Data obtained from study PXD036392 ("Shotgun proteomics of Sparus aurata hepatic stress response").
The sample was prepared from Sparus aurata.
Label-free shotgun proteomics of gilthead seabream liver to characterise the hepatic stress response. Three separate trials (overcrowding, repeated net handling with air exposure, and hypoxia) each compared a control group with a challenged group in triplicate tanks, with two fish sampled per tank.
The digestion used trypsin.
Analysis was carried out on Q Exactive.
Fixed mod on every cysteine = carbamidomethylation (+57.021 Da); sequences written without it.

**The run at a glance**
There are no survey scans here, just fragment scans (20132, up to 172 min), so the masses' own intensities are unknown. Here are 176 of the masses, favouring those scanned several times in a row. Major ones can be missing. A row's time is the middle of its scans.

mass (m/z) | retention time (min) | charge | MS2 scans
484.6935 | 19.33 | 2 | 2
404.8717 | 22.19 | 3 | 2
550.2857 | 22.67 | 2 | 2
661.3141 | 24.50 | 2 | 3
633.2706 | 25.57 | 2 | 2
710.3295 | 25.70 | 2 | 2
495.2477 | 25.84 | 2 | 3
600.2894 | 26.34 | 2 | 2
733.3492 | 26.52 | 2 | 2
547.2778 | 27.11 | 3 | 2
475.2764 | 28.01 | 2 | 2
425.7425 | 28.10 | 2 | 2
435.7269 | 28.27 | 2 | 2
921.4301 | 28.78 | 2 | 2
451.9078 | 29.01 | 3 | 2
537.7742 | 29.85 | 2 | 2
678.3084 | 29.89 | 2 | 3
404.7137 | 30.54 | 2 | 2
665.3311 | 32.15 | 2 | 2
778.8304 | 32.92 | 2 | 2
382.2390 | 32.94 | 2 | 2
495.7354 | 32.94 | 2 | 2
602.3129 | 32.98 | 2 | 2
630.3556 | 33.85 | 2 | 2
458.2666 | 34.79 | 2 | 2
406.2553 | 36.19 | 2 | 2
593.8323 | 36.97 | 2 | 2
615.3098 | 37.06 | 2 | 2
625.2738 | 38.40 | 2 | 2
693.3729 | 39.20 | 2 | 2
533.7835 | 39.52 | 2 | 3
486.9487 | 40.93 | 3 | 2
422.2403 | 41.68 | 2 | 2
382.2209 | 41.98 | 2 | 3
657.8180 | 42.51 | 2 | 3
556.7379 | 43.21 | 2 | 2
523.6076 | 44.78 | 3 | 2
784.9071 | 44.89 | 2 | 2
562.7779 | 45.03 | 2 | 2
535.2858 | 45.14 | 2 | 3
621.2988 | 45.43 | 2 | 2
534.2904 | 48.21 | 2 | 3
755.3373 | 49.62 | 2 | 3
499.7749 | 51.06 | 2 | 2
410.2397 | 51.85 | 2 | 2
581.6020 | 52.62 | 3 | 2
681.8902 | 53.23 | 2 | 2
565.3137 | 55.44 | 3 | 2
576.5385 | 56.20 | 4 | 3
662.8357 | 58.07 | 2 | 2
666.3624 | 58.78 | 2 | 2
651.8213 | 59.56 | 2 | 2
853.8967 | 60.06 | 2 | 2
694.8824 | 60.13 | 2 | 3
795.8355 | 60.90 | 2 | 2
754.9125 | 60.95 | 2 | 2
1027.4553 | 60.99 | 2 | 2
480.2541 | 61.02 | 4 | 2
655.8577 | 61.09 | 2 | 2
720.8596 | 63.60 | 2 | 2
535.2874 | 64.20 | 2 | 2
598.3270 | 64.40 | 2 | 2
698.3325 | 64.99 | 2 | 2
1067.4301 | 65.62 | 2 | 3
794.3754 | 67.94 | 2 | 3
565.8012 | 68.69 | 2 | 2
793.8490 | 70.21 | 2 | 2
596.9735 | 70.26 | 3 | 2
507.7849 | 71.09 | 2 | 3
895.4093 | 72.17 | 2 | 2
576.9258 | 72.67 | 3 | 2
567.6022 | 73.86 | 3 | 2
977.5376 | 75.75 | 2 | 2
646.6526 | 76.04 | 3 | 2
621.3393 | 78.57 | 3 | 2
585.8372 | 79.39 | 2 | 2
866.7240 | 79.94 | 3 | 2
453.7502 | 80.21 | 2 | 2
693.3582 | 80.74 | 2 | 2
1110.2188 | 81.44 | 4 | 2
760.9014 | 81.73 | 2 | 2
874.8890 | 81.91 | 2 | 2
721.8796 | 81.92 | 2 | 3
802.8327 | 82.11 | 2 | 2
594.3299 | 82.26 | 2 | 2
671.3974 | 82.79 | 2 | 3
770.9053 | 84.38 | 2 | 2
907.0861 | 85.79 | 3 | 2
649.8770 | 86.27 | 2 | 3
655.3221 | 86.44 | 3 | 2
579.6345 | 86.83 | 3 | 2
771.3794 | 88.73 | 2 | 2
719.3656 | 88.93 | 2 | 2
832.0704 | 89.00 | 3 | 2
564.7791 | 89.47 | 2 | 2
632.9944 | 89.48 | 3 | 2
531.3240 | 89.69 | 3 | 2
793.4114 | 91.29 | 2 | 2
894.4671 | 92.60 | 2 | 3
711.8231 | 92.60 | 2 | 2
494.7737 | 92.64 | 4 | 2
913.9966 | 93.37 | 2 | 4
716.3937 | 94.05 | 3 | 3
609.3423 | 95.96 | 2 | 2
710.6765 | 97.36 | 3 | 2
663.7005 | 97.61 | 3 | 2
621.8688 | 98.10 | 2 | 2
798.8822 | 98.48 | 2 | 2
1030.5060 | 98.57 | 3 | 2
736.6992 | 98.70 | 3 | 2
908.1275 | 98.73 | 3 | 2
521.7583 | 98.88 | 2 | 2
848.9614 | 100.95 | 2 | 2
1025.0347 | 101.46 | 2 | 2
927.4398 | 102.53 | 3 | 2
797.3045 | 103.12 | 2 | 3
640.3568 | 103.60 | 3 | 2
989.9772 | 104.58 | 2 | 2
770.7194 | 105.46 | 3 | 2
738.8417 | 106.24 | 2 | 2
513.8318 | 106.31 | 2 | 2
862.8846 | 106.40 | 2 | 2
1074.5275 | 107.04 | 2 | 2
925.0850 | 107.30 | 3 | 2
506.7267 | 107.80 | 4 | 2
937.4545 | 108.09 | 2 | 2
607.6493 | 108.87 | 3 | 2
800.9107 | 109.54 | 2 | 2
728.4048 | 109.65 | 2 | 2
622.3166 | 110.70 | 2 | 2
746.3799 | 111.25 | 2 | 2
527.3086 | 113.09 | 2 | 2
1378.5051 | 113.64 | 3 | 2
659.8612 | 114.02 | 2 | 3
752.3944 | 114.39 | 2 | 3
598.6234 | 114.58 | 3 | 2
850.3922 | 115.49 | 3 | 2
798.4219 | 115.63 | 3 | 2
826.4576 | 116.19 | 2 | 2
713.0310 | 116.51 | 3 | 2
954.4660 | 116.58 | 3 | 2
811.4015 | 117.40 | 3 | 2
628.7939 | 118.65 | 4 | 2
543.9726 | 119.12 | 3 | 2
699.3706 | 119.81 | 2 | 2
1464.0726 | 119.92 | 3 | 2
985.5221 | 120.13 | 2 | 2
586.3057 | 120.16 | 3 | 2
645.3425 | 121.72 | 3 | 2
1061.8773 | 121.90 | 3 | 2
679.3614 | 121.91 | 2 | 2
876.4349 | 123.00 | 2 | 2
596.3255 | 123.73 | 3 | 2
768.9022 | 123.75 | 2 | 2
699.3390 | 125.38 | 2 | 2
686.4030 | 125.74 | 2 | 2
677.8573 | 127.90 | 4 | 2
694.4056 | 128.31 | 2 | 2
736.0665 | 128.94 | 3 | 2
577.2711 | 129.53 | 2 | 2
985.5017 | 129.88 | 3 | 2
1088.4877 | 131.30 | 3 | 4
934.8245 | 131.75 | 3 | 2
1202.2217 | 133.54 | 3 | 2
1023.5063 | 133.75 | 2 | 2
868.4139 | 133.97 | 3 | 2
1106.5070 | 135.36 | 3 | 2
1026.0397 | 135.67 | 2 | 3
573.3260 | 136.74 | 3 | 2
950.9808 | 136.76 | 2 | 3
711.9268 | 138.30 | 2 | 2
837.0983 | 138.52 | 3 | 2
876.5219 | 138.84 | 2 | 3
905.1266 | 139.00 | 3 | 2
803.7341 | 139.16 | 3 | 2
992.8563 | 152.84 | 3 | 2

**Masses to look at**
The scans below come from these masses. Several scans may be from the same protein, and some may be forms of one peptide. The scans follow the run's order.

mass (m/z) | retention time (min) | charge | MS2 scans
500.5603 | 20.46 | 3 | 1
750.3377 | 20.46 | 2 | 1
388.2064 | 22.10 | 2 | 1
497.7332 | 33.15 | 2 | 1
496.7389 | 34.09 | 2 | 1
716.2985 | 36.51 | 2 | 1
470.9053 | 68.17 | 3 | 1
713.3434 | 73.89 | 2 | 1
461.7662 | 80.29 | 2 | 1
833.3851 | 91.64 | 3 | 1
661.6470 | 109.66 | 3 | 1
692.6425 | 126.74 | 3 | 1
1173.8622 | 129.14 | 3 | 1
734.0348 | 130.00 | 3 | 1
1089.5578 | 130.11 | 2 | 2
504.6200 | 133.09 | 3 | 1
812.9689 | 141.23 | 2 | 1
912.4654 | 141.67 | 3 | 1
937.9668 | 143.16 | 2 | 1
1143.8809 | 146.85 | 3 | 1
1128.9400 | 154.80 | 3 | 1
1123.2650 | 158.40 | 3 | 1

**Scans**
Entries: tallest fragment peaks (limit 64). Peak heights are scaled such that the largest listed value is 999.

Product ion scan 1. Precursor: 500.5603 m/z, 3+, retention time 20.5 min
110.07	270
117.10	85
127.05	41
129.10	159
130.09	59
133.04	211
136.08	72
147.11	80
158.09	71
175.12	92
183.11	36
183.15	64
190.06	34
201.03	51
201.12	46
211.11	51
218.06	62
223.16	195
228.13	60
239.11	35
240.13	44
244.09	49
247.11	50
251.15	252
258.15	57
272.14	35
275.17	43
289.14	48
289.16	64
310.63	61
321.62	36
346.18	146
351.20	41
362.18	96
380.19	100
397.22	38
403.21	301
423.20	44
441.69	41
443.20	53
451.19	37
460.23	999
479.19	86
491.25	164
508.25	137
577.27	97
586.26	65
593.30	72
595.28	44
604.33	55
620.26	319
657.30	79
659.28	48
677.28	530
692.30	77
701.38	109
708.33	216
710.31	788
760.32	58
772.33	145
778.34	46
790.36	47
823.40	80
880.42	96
Best hit: HIEQSDLGCGGGGGR
Estimated probability: 99%
Labelled peaks: y(1)+ = 175.12, y(3)+ = 289.16, y(4)+ = 346.18, y(5)+ = 403.21, y(6)+ = 460.23, y(7)+ = 620.26, y(7)++ = 310.63, y(8)+ = 677.28, y(9)+ = 790.36, b(2)+ = 251.15, b(3)+ = 380.19, b(4)+ = 508.25, b(5)+ = 595.28, b(6)+ = 710.31, b(7)+ = 823.40, b(8)+ = 880.42, y(1)-NH3+ = 158.09, y(3)-NH3+ = 272.14, y(6)-NH3+ = 443.20, b(3)-H2O+ = 362.18, b(5)-H2O+ = 577.27, b(5)-H2O++ = 289.14, b(6)-H2O+ = 692.30, a(2)+ = 223.16, int. GC-CO = 190.06, int. GC = 218.06, H immonium = 110.07, C(cam) immonium = 133.04

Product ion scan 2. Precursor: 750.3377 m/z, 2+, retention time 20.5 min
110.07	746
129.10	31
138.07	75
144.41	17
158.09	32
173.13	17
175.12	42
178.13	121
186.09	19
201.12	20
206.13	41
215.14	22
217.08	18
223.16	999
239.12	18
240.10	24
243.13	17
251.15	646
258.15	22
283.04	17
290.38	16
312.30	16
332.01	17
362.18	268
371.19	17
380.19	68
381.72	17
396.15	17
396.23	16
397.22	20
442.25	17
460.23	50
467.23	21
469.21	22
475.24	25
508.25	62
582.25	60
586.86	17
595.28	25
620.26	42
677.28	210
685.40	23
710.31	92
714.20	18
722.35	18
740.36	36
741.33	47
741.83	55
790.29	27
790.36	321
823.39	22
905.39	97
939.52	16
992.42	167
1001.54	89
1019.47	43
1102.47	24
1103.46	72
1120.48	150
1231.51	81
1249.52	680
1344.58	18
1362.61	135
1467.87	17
Same neutral mass as scan 1, at another charge and at about the same time. Shared peaks include scan 1's b(5)+, b(6)+, b(7)+, y(1)+, y(6)+, y(7)+, y(8)+ and y(9)+.
Best hit: HIEQSDLGCGGGGGR
Estimated probability: 99%
Labelled peaks: y(1)+ = 175.12, y(6)+ = 460.23, y(7)+ = 620.26, y(8)+ = 677.28, y(9)+ = 790.36, y(10)+ = 905.39, y(11)+ = 992.42, y(12)+ = 1120.48, y(13)+ = 1249.52, y(14)+ = 1362.61, b(2)+ = 251.15, b(3)+ = 380.19, b(4)+ = 508.25, b(5)+ = 595.28, b(6)+ = 710.31, b(7)+ = 823.39, y(1)-NH3+ = 158.09, y(12)-H2O+ = 1102.47, y(12)-NH3+ = 1103.46, y(13)-H2O+ = 1231.51, b(3)-H2O+ = 362.18, a(2)+ = 223.16, p-H2O++ = 741.33, p-NH3++ = 741.83, int. IE-CO = 215.14, int. IE = 243.13, int. IEQ = 371.19, H immonium = 110.07

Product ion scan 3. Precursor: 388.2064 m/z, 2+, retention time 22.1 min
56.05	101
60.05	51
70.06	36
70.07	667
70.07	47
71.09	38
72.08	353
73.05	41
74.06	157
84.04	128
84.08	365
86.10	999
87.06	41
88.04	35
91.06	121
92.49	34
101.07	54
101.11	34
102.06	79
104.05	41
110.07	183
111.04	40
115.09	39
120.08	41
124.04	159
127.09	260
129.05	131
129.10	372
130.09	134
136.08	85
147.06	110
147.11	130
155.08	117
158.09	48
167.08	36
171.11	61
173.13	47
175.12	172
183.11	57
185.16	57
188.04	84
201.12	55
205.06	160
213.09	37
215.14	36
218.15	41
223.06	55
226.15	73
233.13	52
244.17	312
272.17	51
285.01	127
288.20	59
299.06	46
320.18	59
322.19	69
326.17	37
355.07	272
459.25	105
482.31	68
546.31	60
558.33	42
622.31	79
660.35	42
Best hit: unassigned

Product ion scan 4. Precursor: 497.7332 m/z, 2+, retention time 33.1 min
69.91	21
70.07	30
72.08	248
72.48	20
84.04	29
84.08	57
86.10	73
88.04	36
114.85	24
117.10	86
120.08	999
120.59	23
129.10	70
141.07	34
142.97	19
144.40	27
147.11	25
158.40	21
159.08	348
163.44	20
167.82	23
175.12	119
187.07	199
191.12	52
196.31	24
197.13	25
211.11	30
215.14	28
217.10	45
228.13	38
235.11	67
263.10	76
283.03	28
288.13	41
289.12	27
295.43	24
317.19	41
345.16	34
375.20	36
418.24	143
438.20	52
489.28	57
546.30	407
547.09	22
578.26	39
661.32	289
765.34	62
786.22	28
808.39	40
Best hit: DAFDGATAAR
Estimated probability: 99%
Labelled peaks: y(1)+ = 175.12, y(3)+ = 317.19, y(4)+ = 418.24, y(5)+ = 489.28, y(6)+ = 546.30, y(7)+ = 661.32, y(8)+ = 808.39, b(2)+ = 187.07, a(1)+ = 88.04, a(2)+ = 159.08, int. FD-CO = 235.11, int. FD = 263.10, F immonium = 120.08

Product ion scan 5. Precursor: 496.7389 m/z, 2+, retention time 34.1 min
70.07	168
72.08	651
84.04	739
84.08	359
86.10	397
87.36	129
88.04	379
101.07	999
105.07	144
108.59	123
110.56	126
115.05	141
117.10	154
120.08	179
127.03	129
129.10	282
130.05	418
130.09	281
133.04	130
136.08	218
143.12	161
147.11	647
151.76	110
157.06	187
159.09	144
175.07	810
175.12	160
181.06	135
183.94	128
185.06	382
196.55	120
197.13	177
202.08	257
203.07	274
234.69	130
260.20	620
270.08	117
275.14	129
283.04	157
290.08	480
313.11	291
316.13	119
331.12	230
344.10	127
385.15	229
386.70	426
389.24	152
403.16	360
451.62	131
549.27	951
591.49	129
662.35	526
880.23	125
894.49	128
Best hit: DSQICELK
Estimated probability: 95%
Labelled peaks: y(1)+ = 147.11, y(2)+ = 260.20, y(3)+ = 389.24, y(4)+ = 549.27, y(4)++ = 275.14, y(5)+ = 662.35, b(2)+ = 203.07, b(3)+ = 331.12, y(1)-H2O+ = 129.10, y(1)-NH3+ = 130.09, y(6)-H2O++ = 386.70, b(2)-H2O+ = 185.06, b(3)-H2O+ = 313.11, a(1)+ = 88.04, a(2)+ = 175.07, int. CE = 290.08, int. ICE-H2O = 385.15, int. ICE = 403.16, E-H2O immonium = 84.04, K-NH3 immonium = 84.08, L/I immonium = 86.10, Q immonium = 101.07, C(cam) immonium = 133.04

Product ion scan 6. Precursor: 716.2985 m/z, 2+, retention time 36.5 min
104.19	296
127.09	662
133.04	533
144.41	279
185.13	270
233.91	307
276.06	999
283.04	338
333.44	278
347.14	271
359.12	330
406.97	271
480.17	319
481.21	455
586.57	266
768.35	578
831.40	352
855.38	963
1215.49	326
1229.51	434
Best hit: AMCDVSSSISCSK
Estimated probability: 90%
Labelled peaks: y(4)+ = 481.21, y(7)+ = 768.35, y(8)+ = 855.38, y(11)+ = 1229.51, C(cam) immonium = 133.04

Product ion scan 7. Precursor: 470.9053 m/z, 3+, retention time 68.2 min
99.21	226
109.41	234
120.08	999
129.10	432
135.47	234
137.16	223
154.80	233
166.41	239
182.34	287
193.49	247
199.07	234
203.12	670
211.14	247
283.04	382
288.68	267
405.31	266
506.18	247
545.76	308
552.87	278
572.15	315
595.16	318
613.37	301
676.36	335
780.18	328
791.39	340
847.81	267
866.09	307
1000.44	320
Best hit: LISQAYDGASVMR
Estimated probability: 90%
Labelled peaks: y(3)++ = 203.12, b(6)+ = 676.36, b(7)+ = 791.39

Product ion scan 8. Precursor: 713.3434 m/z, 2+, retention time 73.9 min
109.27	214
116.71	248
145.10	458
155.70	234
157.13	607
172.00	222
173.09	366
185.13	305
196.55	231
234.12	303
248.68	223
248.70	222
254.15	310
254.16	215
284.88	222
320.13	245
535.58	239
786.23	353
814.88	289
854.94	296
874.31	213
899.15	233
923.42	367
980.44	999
Best hit: ALNFGGEESQFAR
Estimated probability: 90%
Labelled peaks: y(8)+ = 923.42, y(9)+ = 980.44, b(2)+ = 185.13, a(2)+ = 157.13

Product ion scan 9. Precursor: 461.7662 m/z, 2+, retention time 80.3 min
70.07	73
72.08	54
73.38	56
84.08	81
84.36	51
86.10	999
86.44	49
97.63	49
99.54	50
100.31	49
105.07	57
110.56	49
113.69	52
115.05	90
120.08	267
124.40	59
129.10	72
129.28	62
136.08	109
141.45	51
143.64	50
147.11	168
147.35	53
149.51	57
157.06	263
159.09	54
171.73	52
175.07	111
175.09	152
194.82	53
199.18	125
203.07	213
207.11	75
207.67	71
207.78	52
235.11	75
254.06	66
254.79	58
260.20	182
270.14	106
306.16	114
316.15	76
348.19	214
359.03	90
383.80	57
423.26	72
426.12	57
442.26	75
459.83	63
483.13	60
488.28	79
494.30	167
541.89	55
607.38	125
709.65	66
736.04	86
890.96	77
Best hit: SDLIAYIK
Estimated probability: 99%
Labelled peaks: y(1)+ = 147.11, y(2)+ = 260.20, y(3)+ = 423.26, y(4)+ = 494.30, y(5)+ = 607.38, b(2)+ = 203.07, b(3)+ = 316.15, y(1)-H2O+ = 129.10, a(2)+ = 175.07, int. IAY = 348.19, K-NH3 immonium = 84.08, L/I immonium = 86.10, Y immonium = 136.08

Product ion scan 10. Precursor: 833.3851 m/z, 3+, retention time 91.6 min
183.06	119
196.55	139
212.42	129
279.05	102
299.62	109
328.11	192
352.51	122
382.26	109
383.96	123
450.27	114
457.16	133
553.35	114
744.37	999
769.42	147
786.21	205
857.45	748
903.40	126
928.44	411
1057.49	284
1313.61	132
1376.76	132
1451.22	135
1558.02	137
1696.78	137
Best hit: RFPVEDIPDDEQECANWLHK
Estimated probability: 90%
Labelled peaks: y(7)+ = 928.44, y(8)+ = 1057.49, b(6)+ = 744.37, b(7)+ = 857.45, b(11)+ = 1313.61, int. PDD = 328.11, int. PDDE = 457.16

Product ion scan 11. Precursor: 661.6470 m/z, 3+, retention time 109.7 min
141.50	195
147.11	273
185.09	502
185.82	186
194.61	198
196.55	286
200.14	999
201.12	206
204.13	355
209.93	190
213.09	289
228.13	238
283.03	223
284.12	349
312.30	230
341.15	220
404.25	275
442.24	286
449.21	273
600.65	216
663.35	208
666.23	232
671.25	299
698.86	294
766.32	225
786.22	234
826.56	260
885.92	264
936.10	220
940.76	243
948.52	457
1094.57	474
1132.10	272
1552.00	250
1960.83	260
Best hit: DPAGMDPDHVWQLSSSLK
Estimated probability: 90%
Labelled peaks: y(1)+ = 147.11, y(8)+ = 948.52, y(12)++ = 698.86, y(16)++ = 885.92, b(2)+ = 213.09, b(3)+ = 284.12, b(4)+ = 341.15, b(14)-H2O++ = 766.32, a(2)+ = 185.09, int. PDHV = 449.21

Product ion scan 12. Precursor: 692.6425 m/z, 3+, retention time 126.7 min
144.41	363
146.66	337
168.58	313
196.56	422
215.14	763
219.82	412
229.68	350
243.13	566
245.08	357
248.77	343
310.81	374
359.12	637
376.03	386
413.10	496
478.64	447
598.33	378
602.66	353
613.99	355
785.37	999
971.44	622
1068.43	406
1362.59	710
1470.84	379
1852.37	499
Best hit: IEDENIFEDWHNMVER
Estimated probability: 90%
Labelled peaks: y(6)+ = 785.37, y(7)+ = 971.44, y(10)+ = 1362.59, b(2)+ = 243.13, a(2)+ = 215.14, int. DEN = 359.12

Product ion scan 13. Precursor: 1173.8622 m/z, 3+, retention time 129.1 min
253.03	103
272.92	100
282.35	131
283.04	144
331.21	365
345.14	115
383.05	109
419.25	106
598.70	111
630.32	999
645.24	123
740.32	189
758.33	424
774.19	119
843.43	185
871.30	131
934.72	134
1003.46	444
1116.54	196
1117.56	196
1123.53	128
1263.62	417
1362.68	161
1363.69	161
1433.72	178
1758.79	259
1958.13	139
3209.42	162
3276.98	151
Best hit: GGGESEQIPCPDSANSQSDGLAVFICNVPSDGVR
Estimated probability: 90%
Labelled peaks: y(3)+ = 331.21, y(6)+ = 630.32, y(8)+ = 843.43, y(9)+ = 1003.46, y(10)+ = 1116.54, y(11)+ = 1263.62, y(12)+ = 1362.68, y(13)+ = 1433.72, b(7)+ = 645.24, b(8)+ = 758.33, b(8)-H2O+ = 740.32, int. SEQ = 345.14, y(10)+ 13C = 1117.56, y(12)+ 13C = 1363.69

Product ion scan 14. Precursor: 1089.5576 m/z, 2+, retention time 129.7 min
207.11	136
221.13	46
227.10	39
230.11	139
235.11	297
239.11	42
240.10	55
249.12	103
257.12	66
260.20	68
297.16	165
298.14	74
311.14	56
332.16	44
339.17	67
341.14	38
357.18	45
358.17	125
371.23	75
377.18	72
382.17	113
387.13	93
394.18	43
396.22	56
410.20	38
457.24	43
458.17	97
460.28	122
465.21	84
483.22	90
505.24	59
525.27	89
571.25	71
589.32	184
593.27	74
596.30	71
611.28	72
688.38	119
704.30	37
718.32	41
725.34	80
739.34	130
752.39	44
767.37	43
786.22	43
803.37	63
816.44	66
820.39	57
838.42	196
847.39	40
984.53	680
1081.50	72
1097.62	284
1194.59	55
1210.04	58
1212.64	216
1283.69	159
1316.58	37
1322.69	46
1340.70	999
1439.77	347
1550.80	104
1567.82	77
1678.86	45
Best hit: AYFTQQVGADLPAQVEAELK
Estimated probability: 99%
Labelled peaks: y(2)+ = 260.20, y(4)+ = 460.28, y(5)+ = 589.32, y(6)+ = 688.38, y(7)+ = 816.44, y(9)+ = 984.53, y(10)+ = 1097.62, y(11)+ = 1212.64, y(12)+ = 1283.69, y(13)+ = 1340.70, y(14)+ = 1439.77, y(15)+ = 1567.82, b(2)+ = 235.11, b(3)+ = 382.17, b(4)+ = 483.22, b(5)+ = 611.28, b(6)+ = 739.34, b(10)+ = 1081.50, b(11)+ = 1194.59, y(3)-H2O+ = 371.23, y(13)-H2O+ = 1322.69, y(15)-NH3+ = 1550.80, y(16)-NH3+ = 1678.86, b(4)-H2O+ = 465.21, b(5)-H2O+ = 593.27, b(7)-H2O+ = 820.39, a(2)+ = 207.11, int. FT-CO = 221.13, int. TQ = 230.11, int. FT = 249.12, int. QQ = 257.12, int. PAQ = 297.16, int. YF = 311.14, int. QVE-H2O = 339.17, int. QVE = 357.18, int. TQQ = 358.17, int. FTQ = 377.18, int. PAQV = 396.22, int. TQQV = 457.24, int. FTQQ = 505.24, int. PAQVE = 525.27, int. PAQVEA = 596.30

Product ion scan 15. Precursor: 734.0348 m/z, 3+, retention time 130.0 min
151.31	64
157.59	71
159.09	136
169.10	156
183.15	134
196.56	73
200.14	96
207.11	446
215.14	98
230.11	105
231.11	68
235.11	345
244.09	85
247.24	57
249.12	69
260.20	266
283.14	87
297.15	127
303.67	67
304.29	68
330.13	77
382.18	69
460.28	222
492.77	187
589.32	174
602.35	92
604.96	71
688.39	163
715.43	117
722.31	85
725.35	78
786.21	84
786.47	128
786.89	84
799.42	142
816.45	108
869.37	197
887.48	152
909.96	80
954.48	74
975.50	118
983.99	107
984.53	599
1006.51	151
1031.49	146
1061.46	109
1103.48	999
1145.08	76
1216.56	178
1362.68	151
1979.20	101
Relative to scan 14, the neutral mass is about 21.98 Da heavier. The peaks in common include that scan's b(2)+, b(3)+, y(2)+, y(4)+, y(5)+, y(6)+, y(7)+ and y(9)+. Moved by the same mass: scan 14's b(10)+ to 1103.48, b(11)+ to 1216.56, y(13)+ to 1362.68.
Best hit: AYFTQQVGADLPAQVEAELK + a sodium ion in place of a proton (+21.982 Da) (site open)
Estimated probability: 90%
Labelled peaks: y(2)+ = 260.20, y(4)+ = 460.28, y(5)+ = 589.32, y(6)+ = 688.39, y(7)+ = 816.45, y(8)+ = 887.48, y(9)+ = 984.53, y(9)++ = 492.77, y(13)+ = 1362.68, y(17)++ = 909.96, b(2)+ = 235.11, b(3)+ = 382.18, b(10)+ = 1103.48, b(11)+ = 1216.56, y(7)-NH3+ = 799.42, y(15)-NH3++ = 786.89, b(6)-NH3+ = 722.31, a(2)+ = 207.11, int. PA = 169.10, int. TQ = 230.11, int. FT-H2O = 231.11, int. FT = 249.12, int. PAQ = 297.15, int. EAE = 330.13

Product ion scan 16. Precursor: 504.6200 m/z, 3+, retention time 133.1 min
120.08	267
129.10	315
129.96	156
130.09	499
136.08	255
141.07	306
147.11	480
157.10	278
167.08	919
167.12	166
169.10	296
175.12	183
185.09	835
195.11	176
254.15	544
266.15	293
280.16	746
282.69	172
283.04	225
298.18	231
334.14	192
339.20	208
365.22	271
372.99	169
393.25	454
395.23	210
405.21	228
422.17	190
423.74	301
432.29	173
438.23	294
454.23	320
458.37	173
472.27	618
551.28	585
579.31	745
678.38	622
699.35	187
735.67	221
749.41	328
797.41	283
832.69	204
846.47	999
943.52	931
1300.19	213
Best hit: ASIPSLPPAVADFVK
Estimated probability: 99%
Labelled peaks: y(1)+ = 147.11, y(3)+ = 393.25, y(5)+ = 579.31, y(6)+ = 678.38, y(7)+ = 749.41, y(8)+ = 846.47, y(8)++ = 423.74, y(9)+ = 943.52, y(9)++ = 472.27, y(1)-H2O+ = 129.10, y(1)-NH3+ = 130.09, b(2)-H2O+ = 141.07, b(3)-H2O+ = 254.15, b(5)-H2O+ = 438.23, int. PS-CO = 157.10, int. PS-H2O = 167.08, int. PP-CO = 167.12, int. PA = 169.10, int. PS = 185.09, int. PP = 195.11, int. PPA = 266.15, int. SIP-H2O = 280.16, int. SIP = 298.18, int. ADF = 334.14, int. PAVA = 339.20, int. PPAV = 365.22, int. PSLP = 395.23, int. PAVAD = 454.23, int. PPAVAD = 551.28, F immonium = 120.08

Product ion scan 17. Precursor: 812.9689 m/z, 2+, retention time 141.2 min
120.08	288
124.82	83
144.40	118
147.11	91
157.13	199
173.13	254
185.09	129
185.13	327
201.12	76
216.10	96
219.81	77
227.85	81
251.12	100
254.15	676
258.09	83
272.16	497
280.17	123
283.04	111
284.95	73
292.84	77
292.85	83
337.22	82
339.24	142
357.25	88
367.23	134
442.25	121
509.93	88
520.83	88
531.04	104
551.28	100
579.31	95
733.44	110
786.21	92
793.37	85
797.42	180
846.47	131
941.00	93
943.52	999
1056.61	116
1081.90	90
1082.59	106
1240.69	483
Against scan 16, this peptide measures about 113.09 Da heavier. The peaks in common include that scan's y(1)+, y(5)+, y(8)+ and y(9)+.
Best hit: LASIPSLPPAVADFVK
Estimated probability: 99%
Labelled peaks: y(1)+ = 147.11, y(5)+ = 579.31, y(8)+ = 846.47, y(9)+ = 943.52, y(10)+ = 1056.61, y(12)+ = 1240.69, b(2)+ = 185.13, b(3)+ = 272.16, b(3)-H2O+ = 254.15, b(4)-H2O+ = 367.23, a(2)+ = 157.13, int. SI-CO = 173.13, int. PS = 185.09, int. SI = 201.12, int. PPAVAD = 551.28, F immonium = 120.08

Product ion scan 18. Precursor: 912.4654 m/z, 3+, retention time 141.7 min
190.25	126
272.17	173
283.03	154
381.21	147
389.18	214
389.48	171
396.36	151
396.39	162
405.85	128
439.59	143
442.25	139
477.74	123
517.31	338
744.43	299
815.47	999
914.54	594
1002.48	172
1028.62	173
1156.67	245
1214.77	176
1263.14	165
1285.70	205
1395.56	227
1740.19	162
Best hit: GTFTIQDTGVGMNQEELVANLGTIAR
Estimated probability: 60%
Labelled peaks: y(5)+ = 517.31, y(7)+ = 744.43, y(8)+ = 815.47, y(9)+ = 914.54, y(11)+ = 1156.67, y(12)+ = 1285.70, b(4)-H2O+ = 389.18, b(10)-H2O+ = 1002.48

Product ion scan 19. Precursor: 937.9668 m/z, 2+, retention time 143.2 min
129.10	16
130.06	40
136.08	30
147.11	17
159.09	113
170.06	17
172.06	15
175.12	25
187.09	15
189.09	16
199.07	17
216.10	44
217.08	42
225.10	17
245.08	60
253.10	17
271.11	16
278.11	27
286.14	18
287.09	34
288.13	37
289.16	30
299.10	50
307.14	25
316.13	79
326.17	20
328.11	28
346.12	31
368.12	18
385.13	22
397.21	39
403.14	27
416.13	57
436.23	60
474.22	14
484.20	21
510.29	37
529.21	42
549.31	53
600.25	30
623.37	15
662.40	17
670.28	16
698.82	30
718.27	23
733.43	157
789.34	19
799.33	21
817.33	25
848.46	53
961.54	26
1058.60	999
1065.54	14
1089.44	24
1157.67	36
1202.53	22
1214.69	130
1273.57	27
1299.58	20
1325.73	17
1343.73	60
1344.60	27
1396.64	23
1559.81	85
Best hit: WESEEGVPIDAIIFGGR
Estimated probability: 99%
Labelled peaks: y(1)+ = 175.12, y(3)+ = 289.16, y(4)+ = 436.23, y(5)+ = 549.31, y(6)+ = 662.40, y(7)+ = 733.43, y(8)+ = 848.46, y(9)+ = 961.54, y(10)+ = 1058.60, y(11)+ = 1157.67, y(12)+ = 1214.69, y(13)+ = 1343.73, y(15)+ = 1559.81, b(2)+ = 316.13, b(6)+ = 718.27, b(7)+ = 817.33, y(13)-H2O+ = 1325.73, b(7)-H2O+ = 799.33, a(2)+ = 288.13, a(7)+ = 789.34, int. ES-CO = 189.09, int. ES-H2O = 199.07, int. ES = 217.08, int. EGV = 286.14, int. PID = 326.17, int. ESE-H2O = 328.11, int. ESE = 346.12, int. PIDA = 397.21, int. SEEG = 403.14, int. PIDAI = 510.29, int. PIDAII = 623.37, W immonium = 159.09

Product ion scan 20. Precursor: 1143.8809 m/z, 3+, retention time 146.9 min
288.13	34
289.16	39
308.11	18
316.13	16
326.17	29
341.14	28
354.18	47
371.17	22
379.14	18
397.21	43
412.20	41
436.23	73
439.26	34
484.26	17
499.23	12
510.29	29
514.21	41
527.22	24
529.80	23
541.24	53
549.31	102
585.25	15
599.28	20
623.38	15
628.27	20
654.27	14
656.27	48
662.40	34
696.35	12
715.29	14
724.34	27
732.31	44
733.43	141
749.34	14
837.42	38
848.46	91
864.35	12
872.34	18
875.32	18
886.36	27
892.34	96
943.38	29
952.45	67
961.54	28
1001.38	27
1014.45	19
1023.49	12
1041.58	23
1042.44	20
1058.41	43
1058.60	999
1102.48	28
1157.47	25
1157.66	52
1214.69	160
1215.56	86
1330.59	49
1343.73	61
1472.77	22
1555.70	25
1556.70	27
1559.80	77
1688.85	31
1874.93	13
Compared with scan 19, the neutral mass is about 1554.70 Da heavier. The peaks in common include scan 19's y(7)+, y(8)+, y(9)+, y(10)+, y(11)+, y(12)+, y(13)+ and y(15)+.
Best hit: FCAPAGQCPIIDPQWESEEGVPIDAIIFGGR
Estimated probability: 99%
Labelled peaks: y(3)+ = 289.16, y(4)+ = 436.23, y(5)+ = 549.31, y(6)+ = 662.40, y(7)+ = 733.43, y(8)+ = 848.46, y(9)+ = 961.54, y(10)+ = 1058.60, y(10)++ = 529.80, y(11)+ = 1157.66, y(12)+ = 1214.69, y(13)+ = 1343.73, y(14)+ = 1472.77, y(15)+ = 1559.80, y(16)+ = 1688.85, y(17)+ = 1874.93, b(2)+ = 308.11, b(3)+ = 379.14, b(7)+ = 732.31, b(8)+ = 892.34, b(10)+ = 1102.48, b(11)+ = 1215.56, b(12)+ = 1330.59, b(14)+ = 1555.70, b(7)-NH3+ = 715.29, b(8)-NH3+ = 875.32, a(8)+ = 864.35, int. WE-CO = 288.13, int. WE = 316.13, int. IDP = 326.17, int. DPQ = 341.14, int. PAGQ = 354.18, int. CPI = 371.17, int. PIDA = 397.21, int. PQW = 412.20, int. PIID = 439.26, int. CPII = 484.26, int. QCPI = 499.23, int. PIDAI = 510.29, int. PAGQC = 514.21, int. DPQW = 527.22, int. PQWE = 541.24, int. PIDAII = 623.38, int. PQWES = 628.27, b(14)+ 13C = 1556.70

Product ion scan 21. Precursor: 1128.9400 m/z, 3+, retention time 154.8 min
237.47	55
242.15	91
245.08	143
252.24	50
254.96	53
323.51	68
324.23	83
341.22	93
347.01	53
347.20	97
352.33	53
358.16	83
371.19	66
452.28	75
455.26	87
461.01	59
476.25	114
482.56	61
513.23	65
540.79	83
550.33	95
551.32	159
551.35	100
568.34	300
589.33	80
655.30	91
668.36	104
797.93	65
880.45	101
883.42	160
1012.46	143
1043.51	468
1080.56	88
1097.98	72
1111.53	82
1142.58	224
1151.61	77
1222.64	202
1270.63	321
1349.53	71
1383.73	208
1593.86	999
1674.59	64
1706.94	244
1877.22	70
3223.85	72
Best hit: QLVNLPAGSAEAALDEVLPLIQVYQYLETAR
Estimated probability: 99%
Labelled peaks: y(3)+ = 347.20, y(4)+ = 476.25, y(5)+ = 589.33, y(7)+ = 880.45, y(8)+ = 1043.51, y(9)+ = 1142.58, y(10)+ = 1270.63, y(11)+ = 1383.73, y(13)+ = 1593.86, y(14)+ = 1706.94, b(2)+ = 242.15, b(3)+ = 341.22, b(4)+ = 455.26, b(5)+ = 568.34, b(11)+ = 1080.56, b(12)+ = 1151.61, b(13)+ = 1222.64, b(5)-H2O+ = 550.33, b(5)-NH3+ = 551.32, int. DE = 245.08, int. LPL = 324.23, int. LDE = 358.16, int. AALD = 371.19, int. PLIQ = 452.28, int. PAGSAE = 513.23, int. PLIQV = 551.35

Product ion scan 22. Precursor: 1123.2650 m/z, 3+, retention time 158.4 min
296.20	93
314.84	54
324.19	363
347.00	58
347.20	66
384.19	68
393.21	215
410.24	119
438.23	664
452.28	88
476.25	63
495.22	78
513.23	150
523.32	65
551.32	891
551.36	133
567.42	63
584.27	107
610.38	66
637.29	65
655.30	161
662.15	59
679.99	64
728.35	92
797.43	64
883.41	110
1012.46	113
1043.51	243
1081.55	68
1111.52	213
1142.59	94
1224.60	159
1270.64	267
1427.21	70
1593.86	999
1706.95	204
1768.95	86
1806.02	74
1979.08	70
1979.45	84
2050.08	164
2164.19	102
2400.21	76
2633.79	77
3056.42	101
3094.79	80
Compared with scan 21, the neutral mass is about 17.02 Da lighter. Recurring here: scan 21's y(3)+, y(4)+, y(8)+, y(9)+, y(10)+, y(13)+ and y(14)+. Shifted by that mass: scan 21's b(3)+ to 324.19, b(4)+ to 438.23, b(5)+ to 551.32.
Best hit: (-17.03)-QLVNLPAGSAEAALDEVLPLIQVYQYLETAR
Estimated probability: 90%
Labelled peaks: y(3)+ = 347.20, y(4)+ = 476.25, y(8)+ = 1043.51, y(9)+ = 1142.59, y(10)+ = 1270.64, y(13)+ = 1593.86, y(13)++ = 797.43, y(14)+ = 1706.95, y(15)+ = 1806.02, y(17)+ = 2050.08, b(3)+ = 324.19, b(4)+ = 438.23, b(5)+ = 551.32, a(3)+ = 296.20, a(4)+ = 410.24, a(5)+ = 523.32, int. PAGSA = 384.19, int. PLIQ = 452.28, int. PAGSAE = 513.23, int. PLIQV = 551.36

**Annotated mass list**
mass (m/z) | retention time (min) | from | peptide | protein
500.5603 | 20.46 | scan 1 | HIEQSDLGCGGGGGR | Complement component 5 (A0A671TKG8)
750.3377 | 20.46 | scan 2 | HIEQSDLGCGGGGGR | Complement component 5 (A0A671TKG8)
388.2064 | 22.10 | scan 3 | unassigned | -
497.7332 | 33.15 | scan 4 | DAFDGATAAR | ncl
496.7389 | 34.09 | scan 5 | DSQICELK | MANF
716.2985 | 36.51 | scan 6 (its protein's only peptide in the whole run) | AMCDVSSSISCSK | VKORC1L1 (rests on one peptide)
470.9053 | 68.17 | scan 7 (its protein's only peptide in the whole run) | LISQAYDGASVMR | TTF-type domain-containing protein (A0A671UCT4) (rests on one peptide)
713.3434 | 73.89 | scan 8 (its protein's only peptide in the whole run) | ALNFGGEESQFAR | SLC7A3 (rests on one peptide)
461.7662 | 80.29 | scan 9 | SDLIAYIK | CYCS
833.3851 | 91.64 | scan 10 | RFPVEDIPDDEQECANWLHK | AGPAT3
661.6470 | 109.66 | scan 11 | DPAGMDPDHVWQLSSSLK | SPCS2
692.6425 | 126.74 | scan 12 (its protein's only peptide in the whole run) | IEDENIFEDWHNMVER | Zgc:154075 (A0A671TKZ0) (rests on one peptide)
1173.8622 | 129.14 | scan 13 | GGGESEQIPCPDSANSQSDGLAVFICNVPSDGVR | Complement component 5 (A0A671TKG8)
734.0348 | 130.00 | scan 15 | AYFTQQVGADLPAQVEAELK and a sodium ion in place of a proton (+21.982 Da), position not fixed by the fragments | phosphoenolpyruvate carboxykinase (GTP) (A0A671VLK4)
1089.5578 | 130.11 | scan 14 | AYFTQQVGADLPAQVEAELK | phosphoenolpyruvate carboxykinase (GTP) (A0A671VLK4)
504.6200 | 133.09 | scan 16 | ASIPSLPPAVADFVK | phosphoenolpyruvate carboxykinase (GTP) (A0A671VLK4)
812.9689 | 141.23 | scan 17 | LASIPSLPPAVADFVK | phosphoenolpyruvate carboxykinase (GTP) (A0A671VLK4)
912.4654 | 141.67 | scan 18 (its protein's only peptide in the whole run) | GTFTIQDTGVGMNQEELVANLGTIAR (uncertain) | TRAP1, if the peptide is right (rests on one peptide)
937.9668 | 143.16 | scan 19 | WESEEGVPIDAIIFGGR | phosphoenolpyruvate carboxykinase (GTP) (A0A671VLK4)
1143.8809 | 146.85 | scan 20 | FCAPAGQCPIIDPQWESEEGVPIDAIIFGGR | phosphoenolpyruvate carboxykinase (GTP) (A0A671VLK4)
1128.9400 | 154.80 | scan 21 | QLVNLPAGSAEAALDEVLPLIQVYQYLETAR | Complement component 5 (A0A671TKG8)
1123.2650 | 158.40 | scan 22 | (-17.03)-QLVNLPAGSAEAALDEVLPLIQVYQYLETAR | Complement component 5 (A0A671TKG8)

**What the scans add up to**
- Scans 1, 2, 13, 21 and 22: 3 peptides of Complement component 5 (c5, A0A671TKG8). These scans cover residues 399-432, 629-643 and 1004-1034 of its 1691 residues.
- Scans 14, 15, 16, 17, 19 and 20: 5 peptides of phosphoenolpyruvate carboxykinase (GTP) (LOC115570473, A0A671VLK4). These scans cover residues 28-43, 418-448 and 600-619 of its 627 residues.